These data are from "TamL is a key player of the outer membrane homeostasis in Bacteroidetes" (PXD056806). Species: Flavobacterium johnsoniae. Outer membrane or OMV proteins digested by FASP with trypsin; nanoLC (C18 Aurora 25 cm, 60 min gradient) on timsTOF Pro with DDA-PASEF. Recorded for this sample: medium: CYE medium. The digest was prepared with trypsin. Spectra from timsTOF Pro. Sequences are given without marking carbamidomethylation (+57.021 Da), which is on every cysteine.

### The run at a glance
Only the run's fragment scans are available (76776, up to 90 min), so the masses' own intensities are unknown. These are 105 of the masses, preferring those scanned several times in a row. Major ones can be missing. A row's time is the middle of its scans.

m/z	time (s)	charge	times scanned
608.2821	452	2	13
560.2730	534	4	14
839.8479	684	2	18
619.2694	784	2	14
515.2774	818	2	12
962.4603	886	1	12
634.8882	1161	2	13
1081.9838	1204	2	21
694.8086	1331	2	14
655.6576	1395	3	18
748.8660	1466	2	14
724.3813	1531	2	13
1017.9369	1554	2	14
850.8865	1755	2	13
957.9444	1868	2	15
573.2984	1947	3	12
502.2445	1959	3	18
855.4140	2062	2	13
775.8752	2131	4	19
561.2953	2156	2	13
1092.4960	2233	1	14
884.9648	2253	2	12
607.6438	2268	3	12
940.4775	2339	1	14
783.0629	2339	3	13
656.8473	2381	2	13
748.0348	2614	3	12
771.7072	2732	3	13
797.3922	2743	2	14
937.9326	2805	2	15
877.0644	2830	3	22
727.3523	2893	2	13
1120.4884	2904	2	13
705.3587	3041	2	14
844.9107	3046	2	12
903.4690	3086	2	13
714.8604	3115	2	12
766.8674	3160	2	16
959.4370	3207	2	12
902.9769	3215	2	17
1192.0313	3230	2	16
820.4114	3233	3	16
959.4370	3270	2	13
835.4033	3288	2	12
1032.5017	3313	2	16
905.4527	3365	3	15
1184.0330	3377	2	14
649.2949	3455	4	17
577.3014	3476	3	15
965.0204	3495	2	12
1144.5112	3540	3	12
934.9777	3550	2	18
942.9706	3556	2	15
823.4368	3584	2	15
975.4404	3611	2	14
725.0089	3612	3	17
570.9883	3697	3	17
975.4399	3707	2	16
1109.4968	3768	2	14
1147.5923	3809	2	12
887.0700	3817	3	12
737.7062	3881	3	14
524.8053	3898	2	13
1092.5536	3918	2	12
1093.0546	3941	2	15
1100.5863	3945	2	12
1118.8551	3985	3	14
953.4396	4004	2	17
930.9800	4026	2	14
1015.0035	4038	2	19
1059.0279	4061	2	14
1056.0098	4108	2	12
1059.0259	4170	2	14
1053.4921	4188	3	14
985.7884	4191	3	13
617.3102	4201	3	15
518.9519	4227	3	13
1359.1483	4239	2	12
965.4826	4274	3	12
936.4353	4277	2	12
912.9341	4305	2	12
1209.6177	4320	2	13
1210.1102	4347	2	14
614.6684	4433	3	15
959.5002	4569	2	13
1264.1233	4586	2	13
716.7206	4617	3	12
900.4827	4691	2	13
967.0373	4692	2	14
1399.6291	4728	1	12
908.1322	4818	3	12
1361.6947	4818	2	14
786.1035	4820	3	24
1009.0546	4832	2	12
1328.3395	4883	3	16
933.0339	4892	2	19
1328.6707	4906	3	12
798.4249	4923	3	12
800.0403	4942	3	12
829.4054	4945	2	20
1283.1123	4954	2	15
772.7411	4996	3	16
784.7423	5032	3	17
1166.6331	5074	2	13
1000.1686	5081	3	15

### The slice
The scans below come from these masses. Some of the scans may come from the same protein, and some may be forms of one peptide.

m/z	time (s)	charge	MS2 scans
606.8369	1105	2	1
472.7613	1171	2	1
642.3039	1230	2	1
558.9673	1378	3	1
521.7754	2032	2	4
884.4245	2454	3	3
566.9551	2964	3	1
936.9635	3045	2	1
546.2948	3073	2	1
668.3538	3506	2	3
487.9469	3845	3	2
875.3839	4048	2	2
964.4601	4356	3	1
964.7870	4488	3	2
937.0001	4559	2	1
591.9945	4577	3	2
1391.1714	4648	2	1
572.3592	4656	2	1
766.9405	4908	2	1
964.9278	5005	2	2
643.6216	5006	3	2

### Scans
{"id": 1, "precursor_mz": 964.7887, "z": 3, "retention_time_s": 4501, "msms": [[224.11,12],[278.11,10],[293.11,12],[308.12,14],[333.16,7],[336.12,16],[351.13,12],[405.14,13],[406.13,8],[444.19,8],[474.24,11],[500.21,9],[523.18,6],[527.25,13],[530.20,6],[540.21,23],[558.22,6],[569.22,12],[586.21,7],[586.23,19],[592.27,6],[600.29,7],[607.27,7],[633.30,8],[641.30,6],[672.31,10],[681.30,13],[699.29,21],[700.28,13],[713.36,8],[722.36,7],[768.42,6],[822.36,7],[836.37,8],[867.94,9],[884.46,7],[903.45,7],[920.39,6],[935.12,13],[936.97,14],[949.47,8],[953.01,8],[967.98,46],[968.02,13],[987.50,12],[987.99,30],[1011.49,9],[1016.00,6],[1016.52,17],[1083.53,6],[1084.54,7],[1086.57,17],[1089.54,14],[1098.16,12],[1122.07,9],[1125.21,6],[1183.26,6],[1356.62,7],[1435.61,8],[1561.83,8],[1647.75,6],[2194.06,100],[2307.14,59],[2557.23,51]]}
Sequence: N[Deamidated]GYSYIYGTGDAATVLYAEDKYDITK [0.85]
What each peak is:
1011.49 → y8
936.97 → y17 2+
987.50 → y18 2+
1016.00 → y19 2+
2194.06 → y20
2307.14 → y21
2557.23 → y23
336.12 → b3
586.21 → b5
699.29 → b6
1435.61 → b14
1647.75 → b16
405.14 → b4-H2O
681.30 → b6-H2O
308.12 → a3
558.22 → a5
527.25 → internal YSYI

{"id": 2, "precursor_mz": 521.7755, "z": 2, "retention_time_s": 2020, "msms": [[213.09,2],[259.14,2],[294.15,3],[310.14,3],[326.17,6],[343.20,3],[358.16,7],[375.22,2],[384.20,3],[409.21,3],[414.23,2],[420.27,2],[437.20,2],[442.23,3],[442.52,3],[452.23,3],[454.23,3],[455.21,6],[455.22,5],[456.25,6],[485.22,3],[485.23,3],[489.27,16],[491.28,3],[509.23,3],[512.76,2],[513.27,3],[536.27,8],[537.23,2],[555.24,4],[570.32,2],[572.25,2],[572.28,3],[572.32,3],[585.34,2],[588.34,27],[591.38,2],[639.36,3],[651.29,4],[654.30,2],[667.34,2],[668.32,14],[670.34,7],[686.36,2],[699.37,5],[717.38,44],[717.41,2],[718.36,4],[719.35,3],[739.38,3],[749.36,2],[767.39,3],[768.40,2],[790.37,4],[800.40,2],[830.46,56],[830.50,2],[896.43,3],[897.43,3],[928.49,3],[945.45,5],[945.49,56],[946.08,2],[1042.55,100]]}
Sequence: [Gln->pyro-Glu]-QTINVEEVK [0.80]
What each peak is:
375.22 → y3
717.38 → y6
830.46 → y7
213.09 → b2
326.17 → b3
668.32 → b6
896.43 → b8
699.37 → y6-H2O
651.29 → b6-NH3
512.76 → precursor-H2O 2+
513.27 → precursor-NH3 2+
1042.55 → precursor
358.16 → internal VEE

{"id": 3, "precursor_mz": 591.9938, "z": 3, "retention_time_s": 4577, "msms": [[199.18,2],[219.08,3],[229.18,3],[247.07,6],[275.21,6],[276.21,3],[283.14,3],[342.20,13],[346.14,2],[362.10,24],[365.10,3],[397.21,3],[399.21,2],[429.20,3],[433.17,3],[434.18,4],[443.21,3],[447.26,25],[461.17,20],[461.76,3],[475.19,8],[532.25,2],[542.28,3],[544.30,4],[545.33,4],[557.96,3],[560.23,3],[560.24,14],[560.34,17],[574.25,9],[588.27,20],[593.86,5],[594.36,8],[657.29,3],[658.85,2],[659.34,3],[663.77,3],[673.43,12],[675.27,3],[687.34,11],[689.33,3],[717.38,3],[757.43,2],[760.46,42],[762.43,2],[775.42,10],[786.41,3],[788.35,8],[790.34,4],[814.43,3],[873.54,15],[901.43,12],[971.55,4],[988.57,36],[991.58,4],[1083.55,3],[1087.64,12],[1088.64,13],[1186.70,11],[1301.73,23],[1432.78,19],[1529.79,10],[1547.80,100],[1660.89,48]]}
Sequence: LLDMDVVDISIIGDKK [0.99]
What each peak is:
275.21 → y2
447.26 → y4
560.34 → y5
673.43 → y6
760.46 → y7
873.54 → y8
988.57 → y9
1087.64 → y10
1186.70 → y11
593.86 → y11 2+
1301.73 → y12
1432.78 → y13
1547.80 → y14
1660.89 → y15
342.20 → b3
588.27 → b5
687.34 → b6
786.41 → b7
901.43 → b8
814.43 → b15 2+
971.55 → y9-NH3
1529.79 → y14-H2O
1083.55 → b10-H2O
199.18 → a2
659.34 → a6
247.07 → internal DM
346.14 → internal MDV
362.10 → internal DMD
429.20 → internal DVVD
461.17 → internal DMDV
475.19 → internal LDMD
594.36 → y11 2+ iso1
1088.64 → y10 iso1

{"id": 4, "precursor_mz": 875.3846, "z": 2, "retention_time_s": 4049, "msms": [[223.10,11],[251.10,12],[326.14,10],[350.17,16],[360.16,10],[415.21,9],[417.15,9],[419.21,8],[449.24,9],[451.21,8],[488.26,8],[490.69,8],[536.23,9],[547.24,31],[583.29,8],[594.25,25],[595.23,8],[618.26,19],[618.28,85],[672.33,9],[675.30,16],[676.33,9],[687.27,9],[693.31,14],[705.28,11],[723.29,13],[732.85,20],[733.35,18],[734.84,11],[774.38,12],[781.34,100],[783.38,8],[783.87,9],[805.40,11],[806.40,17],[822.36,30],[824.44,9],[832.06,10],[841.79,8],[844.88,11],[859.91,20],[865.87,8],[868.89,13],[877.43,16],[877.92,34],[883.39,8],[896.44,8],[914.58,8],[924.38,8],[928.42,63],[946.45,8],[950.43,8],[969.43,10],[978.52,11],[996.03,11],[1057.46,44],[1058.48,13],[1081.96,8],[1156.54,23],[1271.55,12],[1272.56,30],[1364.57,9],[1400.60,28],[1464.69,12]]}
Sequence: SYVEDVEFYAEDAGR [0.99]
What each peak is:
547.24 → y5
618.28 → y6
781.34 → y7
928.42 → y8
1057.46 → y9
1156.54 → y10
1271.55 → y11
1400.60 → y12
251.10 → b2
350.17 → b3
594.25 → b5
693.31 → b6
822.36 → b7
969.43 → b8
675.30 → b6-H2O
223.10 → a2

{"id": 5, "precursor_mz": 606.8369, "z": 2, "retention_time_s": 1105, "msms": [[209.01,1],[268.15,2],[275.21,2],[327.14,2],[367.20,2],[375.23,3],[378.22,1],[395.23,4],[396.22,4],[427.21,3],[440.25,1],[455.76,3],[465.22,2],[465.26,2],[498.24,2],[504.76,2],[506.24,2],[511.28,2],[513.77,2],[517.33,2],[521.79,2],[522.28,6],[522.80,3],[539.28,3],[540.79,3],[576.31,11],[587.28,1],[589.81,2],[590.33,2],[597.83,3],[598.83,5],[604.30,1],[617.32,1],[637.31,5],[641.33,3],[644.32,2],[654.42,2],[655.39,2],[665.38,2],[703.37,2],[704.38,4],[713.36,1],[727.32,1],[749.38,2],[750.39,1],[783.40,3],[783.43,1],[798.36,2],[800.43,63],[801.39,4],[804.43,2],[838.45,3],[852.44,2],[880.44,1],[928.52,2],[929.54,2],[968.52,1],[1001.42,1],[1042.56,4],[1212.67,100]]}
Sequence: GLNKPVNDLSR [0.99]
What each peak is:
375.23 → y3
604.30 → y5
703.37 → y6
800.43 → y7
928.52 → y8
1042.56 → y9
521.79 → y9 2+
838.45 → b8
587.28 → y5-NH3
783.40 → y7-NH3
455.76 → y8-H2O 2+
395.23 → b4-H2O
396.22 → b4-NH3
597.83 → precursor-H2O 2+
1212.67 → precursor
539.28 → internal PVNDL

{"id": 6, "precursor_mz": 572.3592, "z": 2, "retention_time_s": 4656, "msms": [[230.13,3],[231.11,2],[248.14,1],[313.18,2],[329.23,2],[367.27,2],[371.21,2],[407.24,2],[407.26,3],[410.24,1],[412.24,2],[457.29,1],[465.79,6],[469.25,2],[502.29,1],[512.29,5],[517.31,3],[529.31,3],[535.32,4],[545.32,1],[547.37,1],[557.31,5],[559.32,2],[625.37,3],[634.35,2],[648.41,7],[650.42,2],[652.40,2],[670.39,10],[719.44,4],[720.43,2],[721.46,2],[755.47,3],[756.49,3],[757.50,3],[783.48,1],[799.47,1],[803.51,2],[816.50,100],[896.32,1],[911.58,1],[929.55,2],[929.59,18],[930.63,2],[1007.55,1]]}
Sequence: TILPALQFIK [0.99]
What each peak is:
407.26 → y3
535.32 → y4
648.41 → y5
719.44 → y6
816.50 → y7
929.59 → y8
517.31 → y4-H2O
799.47 → y7-NH3
720.43 → b7-NH3
410.24 → internal PALQ
557.31 → internal PALQF
670.39 → internal PALQFI

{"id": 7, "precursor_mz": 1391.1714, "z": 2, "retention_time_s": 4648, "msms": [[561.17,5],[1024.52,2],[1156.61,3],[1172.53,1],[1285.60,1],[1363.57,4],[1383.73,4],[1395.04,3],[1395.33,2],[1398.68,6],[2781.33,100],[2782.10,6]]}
Sequence: MPDSEVAGQASVLIFPDLNTGNNTYK [0.60]
What each peak is:
1024.52 → y9
1172.53 → b12
1285.60 → b13
1398.68 → b14
2781.33 → precursor

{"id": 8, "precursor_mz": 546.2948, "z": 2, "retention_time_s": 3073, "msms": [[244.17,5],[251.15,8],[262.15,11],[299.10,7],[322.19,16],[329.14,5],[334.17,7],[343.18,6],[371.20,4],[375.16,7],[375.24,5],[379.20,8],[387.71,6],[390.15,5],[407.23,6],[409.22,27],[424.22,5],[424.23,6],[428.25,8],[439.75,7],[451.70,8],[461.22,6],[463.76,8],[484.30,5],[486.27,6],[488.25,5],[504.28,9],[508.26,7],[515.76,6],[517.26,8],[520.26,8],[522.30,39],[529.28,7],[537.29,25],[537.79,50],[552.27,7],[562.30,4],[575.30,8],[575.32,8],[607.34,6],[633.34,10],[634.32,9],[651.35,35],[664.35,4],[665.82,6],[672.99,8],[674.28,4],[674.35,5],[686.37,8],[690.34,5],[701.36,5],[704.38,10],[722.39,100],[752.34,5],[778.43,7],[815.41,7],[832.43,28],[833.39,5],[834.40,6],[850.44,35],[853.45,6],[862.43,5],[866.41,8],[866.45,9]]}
Sequence: QLQAEISRF [0.99]
What each peak is:
322.19 → y2
409.22 → y3
522.30 → y4
651.35 → y5
722.39 → y6
850.44 → y7
463.76 → b8 2+
633.34 → y5-H2O
634.32 → y5-NH3
704.38 → y6-H2O
832.43 → y7-H2O
424.22 → b4-NH3
552.27 → b5-H2O
537.29 → precursor-H2O 2+
537.79 → precursor-NH3 2+
329.14 → internal QAE
486.27 → internal EISR

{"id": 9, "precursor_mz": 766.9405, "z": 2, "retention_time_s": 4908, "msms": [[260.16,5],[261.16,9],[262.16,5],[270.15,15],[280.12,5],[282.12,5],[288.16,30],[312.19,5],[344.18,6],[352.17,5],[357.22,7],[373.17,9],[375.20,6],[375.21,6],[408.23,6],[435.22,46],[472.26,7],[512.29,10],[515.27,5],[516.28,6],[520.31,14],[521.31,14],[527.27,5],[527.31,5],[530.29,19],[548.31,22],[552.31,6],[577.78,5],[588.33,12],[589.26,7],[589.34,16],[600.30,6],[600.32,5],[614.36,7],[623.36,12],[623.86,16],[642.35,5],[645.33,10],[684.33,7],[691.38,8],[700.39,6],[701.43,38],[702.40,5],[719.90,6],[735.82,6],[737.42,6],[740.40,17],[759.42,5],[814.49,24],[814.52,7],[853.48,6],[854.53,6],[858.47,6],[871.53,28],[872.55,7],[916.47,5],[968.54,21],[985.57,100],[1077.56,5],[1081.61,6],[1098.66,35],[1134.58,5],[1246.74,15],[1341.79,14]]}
Sequence: SSIFINGILDNLVK [0.99]
What each peak is:
588.33 → y5
701.43 → y6
871.53 → y8
985.57 → y9
1098.66 → y10
623.36 → y11 2+
288.16 → b3
435.22 → b4
548.31 → b5
968.54 → y9-NH3
614.36 → y11-H2O 2+
270.15 → b3-H2O
530.29 → b5-H2O
260.16 → a3
520.31 → a5
623.86 → y11 2+ iso1

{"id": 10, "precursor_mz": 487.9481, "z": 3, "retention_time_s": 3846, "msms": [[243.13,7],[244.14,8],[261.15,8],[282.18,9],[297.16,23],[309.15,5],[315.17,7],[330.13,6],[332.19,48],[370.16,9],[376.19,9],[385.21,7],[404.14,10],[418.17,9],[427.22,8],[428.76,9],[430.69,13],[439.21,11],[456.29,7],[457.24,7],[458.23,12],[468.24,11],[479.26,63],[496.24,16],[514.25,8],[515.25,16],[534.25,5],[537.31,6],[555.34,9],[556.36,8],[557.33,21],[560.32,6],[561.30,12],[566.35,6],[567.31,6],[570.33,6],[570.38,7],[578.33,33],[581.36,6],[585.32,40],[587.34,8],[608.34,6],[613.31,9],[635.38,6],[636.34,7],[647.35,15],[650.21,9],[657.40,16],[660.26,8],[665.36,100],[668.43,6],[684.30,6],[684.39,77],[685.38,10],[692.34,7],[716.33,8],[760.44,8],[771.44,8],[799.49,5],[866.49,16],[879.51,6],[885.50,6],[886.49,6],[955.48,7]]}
Sequence: VKEVEVLSVFANK [0.99]
What each peak is:
332.19 → y3
479.26 → y4
578.33 → y5
665.36 → y6
456.29 → b4
585.32 → b5
684.39 → b6
315.17 → y3-NH3
561.30 → y5-NH3
647.35 → y6-H2O
760.44 → y7-H2O
567.31 → b5-H2O
866.49 → b8-H2O

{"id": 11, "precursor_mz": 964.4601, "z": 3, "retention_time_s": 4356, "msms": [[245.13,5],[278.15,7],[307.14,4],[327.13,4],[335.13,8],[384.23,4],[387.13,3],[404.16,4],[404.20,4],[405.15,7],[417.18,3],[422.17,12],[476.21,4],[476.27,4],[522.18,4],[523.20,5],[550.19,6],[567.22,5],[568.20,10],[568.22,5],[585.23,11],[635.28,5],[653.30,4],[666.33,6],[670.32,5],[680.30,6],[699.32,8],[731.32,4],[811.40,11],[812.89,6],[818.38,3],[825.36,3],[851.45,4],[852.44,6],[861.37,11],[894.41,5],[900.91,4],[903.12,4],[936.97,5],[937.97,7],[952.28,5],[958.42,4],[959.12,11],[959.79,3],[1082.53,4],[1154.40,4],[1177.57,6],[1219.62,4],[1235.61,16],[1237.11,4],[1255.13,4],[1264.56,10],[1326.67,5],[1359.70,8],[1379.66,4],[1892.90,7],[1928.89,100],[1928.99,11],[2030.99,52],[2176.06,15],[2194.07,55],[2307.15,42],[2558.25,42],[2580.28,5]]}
Compared with scan 1, this peptide measures about 0.99 Da lighter. Shared peaks include that scan's y17 2+, y20 and y21. Moved by the same mass: that scan's b3 to 335.13, b5 to 585.23.
Sequence: NGYSYIYGTGDAATVLYAEDKYDITK [0.90]
What each peak is:
476.27 → y4
1082.53 → y9
936.97 → y17 2+
2030.99 → y19
2194.07 → y20
2307.15 → y21
1235.61 → y22 2+
335.13 → b3
422.17 → b4
585.23 → b5
861.37 → b7
2176.06 → y20-H2O
404.16 → b4-H2O
567.22 → b5-H2O
568.20 → b5-NH3
680.30 → b6-H2O
307.14 → a3

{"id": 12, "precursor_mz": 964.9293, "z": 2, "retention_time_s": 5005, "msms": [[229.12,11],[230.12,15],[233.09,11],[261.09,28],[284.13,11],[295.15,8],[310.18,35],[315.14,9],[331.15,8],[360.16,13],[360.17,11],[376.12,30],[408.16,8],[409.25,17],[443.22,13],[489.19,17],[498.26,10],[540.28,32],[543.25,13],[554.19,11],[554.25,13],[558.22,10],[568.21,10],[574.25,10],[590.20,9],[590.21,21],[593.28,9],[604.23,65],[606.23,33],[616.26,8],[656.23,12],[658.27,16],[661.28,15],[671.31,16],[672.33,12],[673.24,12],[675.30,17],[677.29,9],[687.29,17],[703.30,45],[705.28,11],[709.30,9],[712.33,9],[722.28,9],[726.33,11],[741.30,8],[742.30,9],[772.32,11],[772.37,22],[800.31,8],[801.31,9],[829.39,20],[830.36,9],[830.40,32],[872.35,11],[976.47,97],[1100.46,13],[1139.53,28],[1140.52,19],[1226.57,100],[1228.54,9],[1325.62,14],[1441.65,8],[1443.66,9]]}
Sequence: DLMEDVSYFGTMMVYK [0.99]
What each peak is:
310.18 → y2
409.25 → y3
540.28 → y4
671.31 → y5
772.37 → y6
829.39 → y7
976.47 → y8
1139.53 → y9
1226.57 → y10
1325.62 → y11
229.12 → b2
360.16 → b3
489.19 → b4
604.23 → b5
703.30 → b6
1100.46 → b9
712.33 → y12-NH3 2+
772.32 → b7-H2O
675.30 → a6
261.09 → internal ME
376.12 → internal MED

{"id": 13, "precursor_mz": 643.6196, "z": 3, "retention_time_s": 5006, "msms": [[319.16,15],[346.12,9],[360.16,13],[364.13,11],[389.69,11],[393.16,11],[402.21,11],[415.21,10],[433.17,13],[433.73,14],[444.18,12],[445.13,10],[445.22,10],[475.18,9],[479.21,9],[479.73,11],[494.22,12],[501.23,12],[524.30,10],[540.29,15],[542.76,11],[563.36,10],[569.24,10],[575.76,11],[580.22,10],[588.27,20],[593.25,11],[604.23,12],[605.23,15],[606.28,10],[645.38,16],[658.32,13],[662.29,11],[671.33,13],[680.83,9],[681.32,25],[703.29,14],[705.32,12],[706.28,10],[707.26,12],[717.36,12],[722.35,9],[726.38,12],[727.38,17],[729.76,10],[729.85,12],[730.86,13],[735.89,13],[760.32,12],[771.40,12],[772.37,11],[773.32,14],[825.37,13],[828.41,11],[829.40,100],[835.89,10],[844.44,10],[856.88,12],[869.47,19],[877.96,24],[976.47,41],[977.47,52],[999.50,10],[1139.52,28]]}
Same neutral mass as scan 12, in a different charge state and at about the same time. Recurring here: scan 12's b3, b5, b6, y4, y6, y7, y8 and y9.
Sequence: DLMEDVSYFGTMMVYK [0.99]
What each peak is:
540.29 → y4
671.33 → y5
772.37 → y6
829.40 → y7
976.47 → y8
1139.52 → y9
360.16 → b3
604.23 → b5
703.29 → b6
479.73 → y8-H2O 2+
364.13 → internal TMM

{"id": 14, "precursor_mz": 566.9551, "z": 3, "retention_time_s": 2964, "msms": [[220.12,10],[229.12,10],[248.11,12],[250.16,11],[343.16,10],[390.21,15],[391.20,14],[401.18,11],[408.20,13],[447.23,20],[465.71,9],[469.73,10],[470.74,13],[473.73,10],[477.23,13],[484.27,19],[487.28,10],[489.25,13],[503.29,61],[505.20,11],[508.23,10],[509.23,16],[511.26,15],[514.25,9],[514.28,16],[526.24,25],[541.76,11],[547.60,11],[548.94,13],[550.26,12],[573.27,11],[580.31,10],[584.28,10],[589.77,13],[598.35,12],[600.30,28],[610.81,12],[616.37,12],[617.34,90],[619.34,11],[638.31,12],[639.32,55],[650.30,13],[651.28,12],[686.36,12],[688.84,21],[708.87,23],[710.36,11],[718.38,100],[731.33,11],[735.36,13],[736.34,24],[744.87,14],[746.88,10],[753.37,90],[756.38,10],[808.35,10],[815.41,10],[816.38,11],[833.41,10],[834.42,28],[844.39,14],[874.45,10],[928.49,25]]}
Sequence: QHPYLNLDTNINTR [0.99]
What each peak is:
390.21 → y3
503.29 → y4
617.34 → y5
718.38 → y6
833.41 → y7
526.24 → b4
639.32 → b5
753.37 → b6
541.76 → b9 2+
600.30 → y5-NH3
816.38 → y7-NH3
408.20 → y7-H2O 2+
928.49 → y8-H2O
248.11 → b2-H2O
508.23 → b4-H2O
735.36 → b6-H2O
736.34 → b6-NH3
589.77 → b10-H2O 2+
229.12 → internal LD
391.20 → internal YLN
511.26 → internal HPYL

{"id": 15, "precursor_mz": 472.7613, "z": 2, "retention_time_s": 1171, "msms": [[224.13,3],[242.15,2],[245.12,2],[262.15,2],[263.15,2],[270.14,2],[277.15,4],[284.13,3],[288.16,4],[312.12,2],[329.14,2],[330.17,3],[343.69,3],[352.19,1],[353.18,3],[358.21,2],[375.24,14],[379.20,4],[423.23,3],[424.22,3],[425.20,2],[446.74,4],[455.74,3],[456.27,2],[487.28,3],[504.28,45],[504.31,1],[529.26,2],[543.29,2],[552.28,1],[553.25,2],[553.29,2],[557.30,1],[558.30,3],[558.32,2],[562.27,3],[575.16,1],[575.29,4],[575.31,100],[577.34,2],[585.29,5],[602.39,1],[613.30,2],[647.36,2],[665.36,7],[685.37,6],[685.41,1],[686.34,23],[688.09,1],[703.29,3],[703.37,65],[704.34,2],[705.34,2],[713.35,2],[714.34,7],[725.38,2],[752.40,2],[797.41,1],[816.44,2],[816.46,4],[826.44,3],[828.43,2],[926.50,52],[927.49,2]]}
Relative to scan 8, this peptide measures about 147.07 Da lighter. Shifted by that mass: that scan's y3 to 262.15 (y2 here), y4 to 375.24 (y3 here), y5 to 504.28 (y4 here), y6 to 575.31 (y5 here), y7 to 703.37 (y6 here).
Sequence: QLQAEISR [0.99]
What each peak is:
262.15 → y2
375.24 → y3
504.28 → y4
575.31 → y5
288.16 → y5 2+
703.37 → y6
352.19 → y6 2+
816.46 → y7
242.15 → b2
245.12 → y2-NH3
358.21 → y3-NH3
557.30 → y5-H2O
685.37 → y6-H2O
686.34 → y6-NH3
224.13 → b2-H2O
353.18 → b3-NH3
423.23 → b4-H2O
424.22 → b4-NH3
552.28 → b5-H2O
553.25 → b5-NH3
665.36 → b6-H2O
752.40 → b7-H2O
330.17 → internal EIS

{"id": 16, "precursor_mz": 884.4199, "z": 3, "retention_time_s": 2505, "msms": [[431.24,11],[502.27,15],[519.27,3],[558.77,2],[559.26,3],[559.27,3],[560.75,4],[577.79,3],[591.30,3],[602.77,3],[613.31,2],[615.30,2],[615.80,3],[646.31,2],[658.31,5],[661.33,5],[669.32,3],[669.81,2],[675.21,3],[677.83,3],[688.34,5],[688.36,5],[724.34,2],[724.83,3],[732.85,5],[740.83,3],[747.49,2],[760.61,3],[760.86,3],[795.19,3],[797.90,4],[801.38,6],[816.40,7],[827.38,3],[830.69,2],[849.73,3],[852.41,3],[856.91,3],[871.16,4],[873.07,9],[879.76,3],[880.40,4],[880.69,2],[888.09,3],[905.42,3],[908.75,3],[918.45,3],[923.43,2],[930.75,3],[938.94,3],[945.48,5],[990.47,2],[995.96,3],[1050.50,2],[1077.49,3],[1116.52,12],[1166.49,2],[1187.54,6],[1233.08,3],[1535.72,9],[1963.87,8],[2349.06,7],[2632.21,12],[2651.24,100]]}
Sequence: FKQDAANFQSQAQAN[Deamidated]GQQWAQQR [0.75]; alternatively FKQDAANFQSQAQANGQ[Deamidated]QWAQQR [0.20]
These differ only in where the modification sits.
What each peak is, assuming the first:
431.24 → y3
502.27 → y4
688.36 → y5
816.40 → y6
1116.52 → y9
558.77 → y9 2+
1187.54 → y10
658.31 → y11 2+
801.38 → y14 2+
938.94 → y16 2+
995.96 → y17 2+
519.27 → b4
661.33 → b6
1050.50 → b9
732.85 → b13 2+
1535.72 → b14
1963.87 → b18
2349.06 → b21
856.91 → y15-NH3 2+
905.42 → b8-NH3
560.75 → b10-NH3 2+
724.34 → b13-NH3 2+
2651.24 → precursor
559.27 → y9 2+ iso1

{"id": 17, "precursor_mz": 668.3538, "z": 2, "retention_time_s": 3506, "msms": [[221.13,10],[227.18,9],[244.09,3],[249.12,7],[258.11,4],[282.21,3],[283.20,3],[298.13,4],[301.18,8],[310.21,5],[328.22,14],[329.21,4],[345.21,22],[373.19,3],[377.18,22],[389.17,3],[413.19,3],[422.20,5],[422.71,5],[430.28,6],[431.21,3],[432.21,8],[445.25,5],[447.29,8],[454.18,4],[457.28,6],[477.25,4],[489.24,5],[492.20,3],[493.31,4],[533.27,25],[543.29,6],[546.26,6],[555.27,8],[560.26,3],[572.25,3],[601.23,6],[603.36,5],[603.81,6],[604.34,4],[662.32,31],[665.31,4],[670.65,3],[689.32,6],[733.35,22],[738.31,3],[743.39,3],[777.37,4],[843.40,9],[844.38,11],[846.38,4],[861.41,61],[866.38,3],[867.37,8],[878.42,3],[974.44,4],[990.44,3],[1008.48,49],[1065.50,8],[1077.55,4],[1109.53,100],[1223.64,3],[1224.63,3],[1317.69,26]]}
Sequence: LITFQAEGMTPK [0.99]
What each peak is:
345.21 → y3
533.27 → y5
662.32 → y6
733.35 → y7
861.41 → y8
431.21 → y8 2+
1008.48 → y9
1109.53 → y10
555.27 → y10 2+
227.18 → b2
328.22 → b3
603.36 → b5
843.40 → y8-H2O
844.38 → y8-NH3
422.20 → y8-H2O 2+
546.26 → y10-H2O 2+
310.21 → b3-H2O
457.28 → b4-H2O
221.13 → internal TF-CO
249.12 → internal TF
258.11 → internal AEG
377.18 → internal TFQ
422.71 → y8-H2O 2+ iso1

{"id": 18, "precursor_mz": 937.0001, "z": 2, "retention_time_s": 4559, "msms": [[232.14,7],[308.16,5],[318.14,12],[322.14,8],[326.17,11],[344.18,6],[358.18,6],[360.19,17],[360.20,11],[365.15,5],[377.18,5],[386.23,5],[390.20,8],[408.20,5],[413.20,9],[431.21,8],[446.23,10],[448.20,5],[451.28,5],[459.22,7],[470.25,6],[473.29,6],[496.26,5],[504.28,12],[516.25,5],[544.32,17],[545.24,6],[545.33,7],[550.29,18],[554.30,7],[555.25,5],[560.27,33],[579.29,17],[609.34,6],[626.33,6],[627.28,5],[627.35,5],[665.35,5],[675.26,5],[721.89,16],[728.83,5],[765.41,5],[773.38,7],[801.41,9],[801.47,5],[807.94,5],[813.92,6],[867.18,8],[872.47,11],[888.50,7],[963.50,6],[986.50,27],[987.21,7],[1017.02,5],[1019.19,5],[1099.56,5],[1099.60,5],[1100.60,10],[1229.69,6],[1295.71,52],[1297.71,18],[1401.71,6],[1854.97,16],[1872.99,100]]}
Sequence: ELTSFPVLNAEQALQGR [0.99]
What each peak is:
232.14 → y2
360.20 → y3
473.29 → y4
544.32 → y5
801.41 → y7
872.47 → y8
986.50 → y9
1099.60 → y10
550.29 → y10 2+
1295.71 → y12
721.89 → y13 2+
765.41 → y14 2+
344.18 → b3
431.21 → b4
326.17 → b3-H2O
413.20 → b4-H2O
560.27 → b5-H2O

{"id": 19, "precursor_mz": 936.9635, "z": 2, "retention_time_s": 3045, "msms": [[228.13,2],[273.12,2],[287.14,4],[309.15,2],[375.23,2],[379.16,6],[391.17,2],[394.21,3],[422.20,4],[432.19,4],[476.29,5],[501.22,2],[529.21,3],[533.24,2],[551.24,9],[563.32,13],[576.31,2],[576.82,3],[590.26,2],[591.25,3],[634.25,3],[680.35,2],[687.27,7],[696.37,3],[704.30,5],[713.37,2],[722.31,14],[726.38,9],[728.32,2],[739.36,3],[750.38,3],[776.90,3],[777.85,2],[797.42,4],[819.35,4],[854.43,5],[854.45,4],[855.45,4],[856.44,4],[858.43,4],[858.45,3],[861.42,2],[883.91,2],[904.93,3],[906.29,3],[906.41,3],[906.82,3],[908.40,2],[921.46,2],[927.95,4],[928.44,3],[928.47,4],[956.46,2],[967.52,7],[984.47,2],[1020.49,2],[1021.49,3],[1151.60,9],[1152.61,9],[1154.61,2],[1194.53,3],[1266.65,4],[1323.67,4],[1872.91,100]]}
Sequence: ASYGATGNPSIGAYSTLSR [0.99]
What each peak is:
375.23 → y3
476.29 → y4
563.32 → y5
726.38 → y6
797.42 → y7
854.43 → y8
967.52 → y9
1151.60 → y11
576.31 → y11 2+
379.16 → b4
551.24 → b6
722.31 → b8
819.35 → b9
906.41 → b10
739.36 → y15-NH3 2+
432.19 → b5-H2O
533.24 → b6-H2O
590.26 → b7-H2O
704.30 → b8-H2O
927.95 → precursor-H2O 2+
928.44 → precursor-NH3 2+
1872.91 → precursor
273.12 → internal TGN

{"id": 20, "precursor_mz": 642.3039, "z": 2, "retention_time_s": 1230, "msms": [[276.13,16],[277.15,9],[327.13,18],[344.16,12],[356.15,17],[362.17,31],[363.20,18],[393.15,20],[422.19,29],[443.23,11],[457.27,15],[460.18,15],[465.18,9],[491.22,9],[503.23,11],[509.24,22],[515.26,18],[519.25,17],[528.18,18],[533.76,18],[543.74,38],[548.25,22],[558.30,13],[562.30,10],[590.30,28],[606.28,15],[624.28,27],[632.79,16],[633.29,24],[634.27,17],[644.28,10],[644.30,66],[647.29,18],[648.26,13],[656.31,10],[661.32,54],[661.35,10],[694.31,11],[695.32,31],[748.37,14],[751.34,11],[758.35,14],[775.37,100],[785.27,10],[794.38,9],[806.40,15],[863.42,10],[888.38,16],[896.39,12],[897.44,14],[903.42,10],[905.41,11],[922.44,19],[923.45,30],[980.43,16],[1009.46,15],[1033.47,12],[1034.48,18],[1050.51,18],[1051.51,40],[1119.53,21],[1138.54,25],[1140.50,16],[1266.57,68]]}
Sequence: FKQDAANFQSQ [0.99]
What each peak is:
362.17 → y3
509.24 → y4
694.31 → y6
519.25 → b4
590.30 → b5
661.32 → b6
775.37 → b7
922.44 → b8
1050.51 → b9
344.16 → y3-H2O
491.22 → y4-H2O
644.30 → b6-NH3
758.35 → b7-NH3
905.41 → b8-NH3
1033.47 → b9-NH3
1119.53 → b10-H2O
562.30 → a5
633.29 → precursor-H2O 2+

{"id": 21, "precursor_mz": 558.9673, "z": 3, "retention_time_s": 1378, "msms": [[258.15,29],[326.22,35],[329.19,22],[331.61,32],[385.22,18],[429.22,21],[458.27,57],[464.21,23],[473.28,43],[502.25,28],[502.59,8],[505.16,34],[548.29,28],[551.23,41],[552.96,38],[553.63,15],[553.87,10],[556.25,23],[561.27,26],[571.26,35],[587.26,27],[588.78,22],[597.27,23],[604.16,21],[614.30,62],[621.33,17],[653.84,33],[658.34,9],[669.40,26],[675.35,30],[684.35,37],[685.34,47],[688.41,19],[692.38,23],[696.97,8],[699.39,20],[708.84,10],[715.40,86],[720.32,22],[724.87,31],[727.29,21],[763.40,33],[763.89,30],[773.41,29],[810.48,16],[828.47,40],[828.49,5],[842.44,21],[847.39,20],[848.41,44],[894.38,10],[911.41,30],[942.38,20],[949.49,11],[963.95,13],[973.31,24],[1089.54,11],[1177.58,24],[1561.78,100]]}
Sequence: IGSIKSEIYANNTHK [0.99]
What each peak is:
385.22 → y3
684.35 → y6
847.39 → y7
1089.54 → y9
588.78 → y10 2+
1561.78 → y14
258.15 → b3
715.40 → b7
828.49 → b8
810.48 → b8-H2O
552.96 → precursor-H2O 3+
458.27 → internal IKSE

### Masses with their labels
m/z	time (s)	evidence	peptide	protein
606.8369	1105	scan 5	GLNKPVNDLSR	Phosphate acetyltransferase (A0A1M5M4L0)
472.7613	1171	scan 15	QLQAEISR	Periplasmic chaperone for outer membrane proteins Skp (A0A1M5RKK8)
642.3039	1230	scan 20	FKQDAANFQSQ	Periplasmic chaperone for outer membrane proteins Skp (A0A1M5RKK8)
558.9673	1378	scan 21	IGSIKSEIYANNTHK	Phosphate acetyltransferase (A0A1M5M4L0)
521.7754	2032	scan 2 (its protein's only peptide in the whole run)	[Gln->pyro-Glu]-QTINVEEVK (uncertain)	Nonribosomal peptide synthetase (A5FI38), if the peptide is right (rests on one peptide)
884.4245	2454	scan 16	FKQDAANFQSQAQAN[Deamidated]GQQWAQQR (site uncertain)	Periplasmic chaperone for outer membrane proteins Skp (A0A1M5RKK8)
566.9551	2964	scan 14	QHPYLNLDTNINTR	2-isopropylmalate synthase (A0A1M5ST16)
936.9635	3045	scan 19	ASYGATGNPSIGAYSTLSR	SusC-like TonB-dependent receptor (A5FC74)
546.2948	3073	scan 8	QLQAEISRF	Periplasmic chaperone for outer membrane proteins Skp (A0A1M5RKK8)
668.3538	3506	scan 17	LITFQAEGMTPK	Phosphate acetyltransferase (A0A1M5M4L0)
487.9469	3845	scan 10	VKEVEVLSVFANK	Phosphate acetyltransferase (A0A1M5M4L0)
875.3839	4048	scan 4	SYVEDVEFYAEDAGR	2-isopropylmalate synthase (A0A1M5ST16)
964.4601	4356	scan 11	NGYSYIYGTGDAATVLYAEDKYDITK	Periplasmic chaperone for outer membrane proteins Skp (A0A1M5RKK8)
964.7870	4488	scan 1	N[Deamidated]GYSYIYGTGDAATVLYAEDKYDITK	Periplasmic chaperone for outer membrane proteins Skp (A0A1M5RKK8)
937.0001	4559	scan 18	ELTSFPVLNAEQALQGR	SusC-like TonB-dependent receptor (A5FC74)
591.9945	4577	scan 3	LLDMDVVDISIIGDKK	Phosphate acetyltransferase (A0A1M5M4L0)
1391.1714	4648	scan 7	MPDSEVAGQASVLIFPDLNTGNNTYK (uncertain)	Phosphate acetyltransferase (A0A1M5M4L0), if the peptide is right
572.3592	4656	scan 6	TILPALQFIK	Phosphate acetyltransferase (A0A1M5M4L0)
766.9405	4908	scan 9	SSIFINGILDNLVK	NusB antitermination factor (A0A1M5PV24)
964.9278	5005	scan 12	DLMEDVSYFGTMMVYK	Phosphate acetyltransferase (A0A1M5M4L0)
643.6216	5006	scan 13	DLMEDVSYFGTMMVYK	Phosphate acetyltransferase (A0A1M5M4L0)

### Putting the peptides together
- Scans 1, 8, 11, 15, 16 and 20: 5 peptides of Periplasmic chaperone for outer membrane proteins Skp (SAMN05444388_108179, A0A1M5RKK8). These scans cover residues 60-90 and 138-163 of its 192 residues.
- Scans 3, 5, 6, 10, 12, 13, 17 and 21: 7 peptides of Phosphate acetyltransferase (SAMN05444388_10446, A0A1M5M4L0). These scans cover residues 164-176, 325-339, 360-371, 405-420, 472-487, 504-513 and 666-676 of its 697 residues. Scan 7 may belong here too.
- Scans 4 and 14: 2 peptides of 2-isopropylmalate synthase (SAMN05444388_110121, A0A1M5ST16). These scans cover residues 132-146 and 251-264 of its 391 residues.
- Scans 18 and 19: 2 peptides of SusC-like TonB-dependent receptor (Fjoh_4194, A5FC74). These scans cover residues 136-152 and 616-634 of its 1000 residues.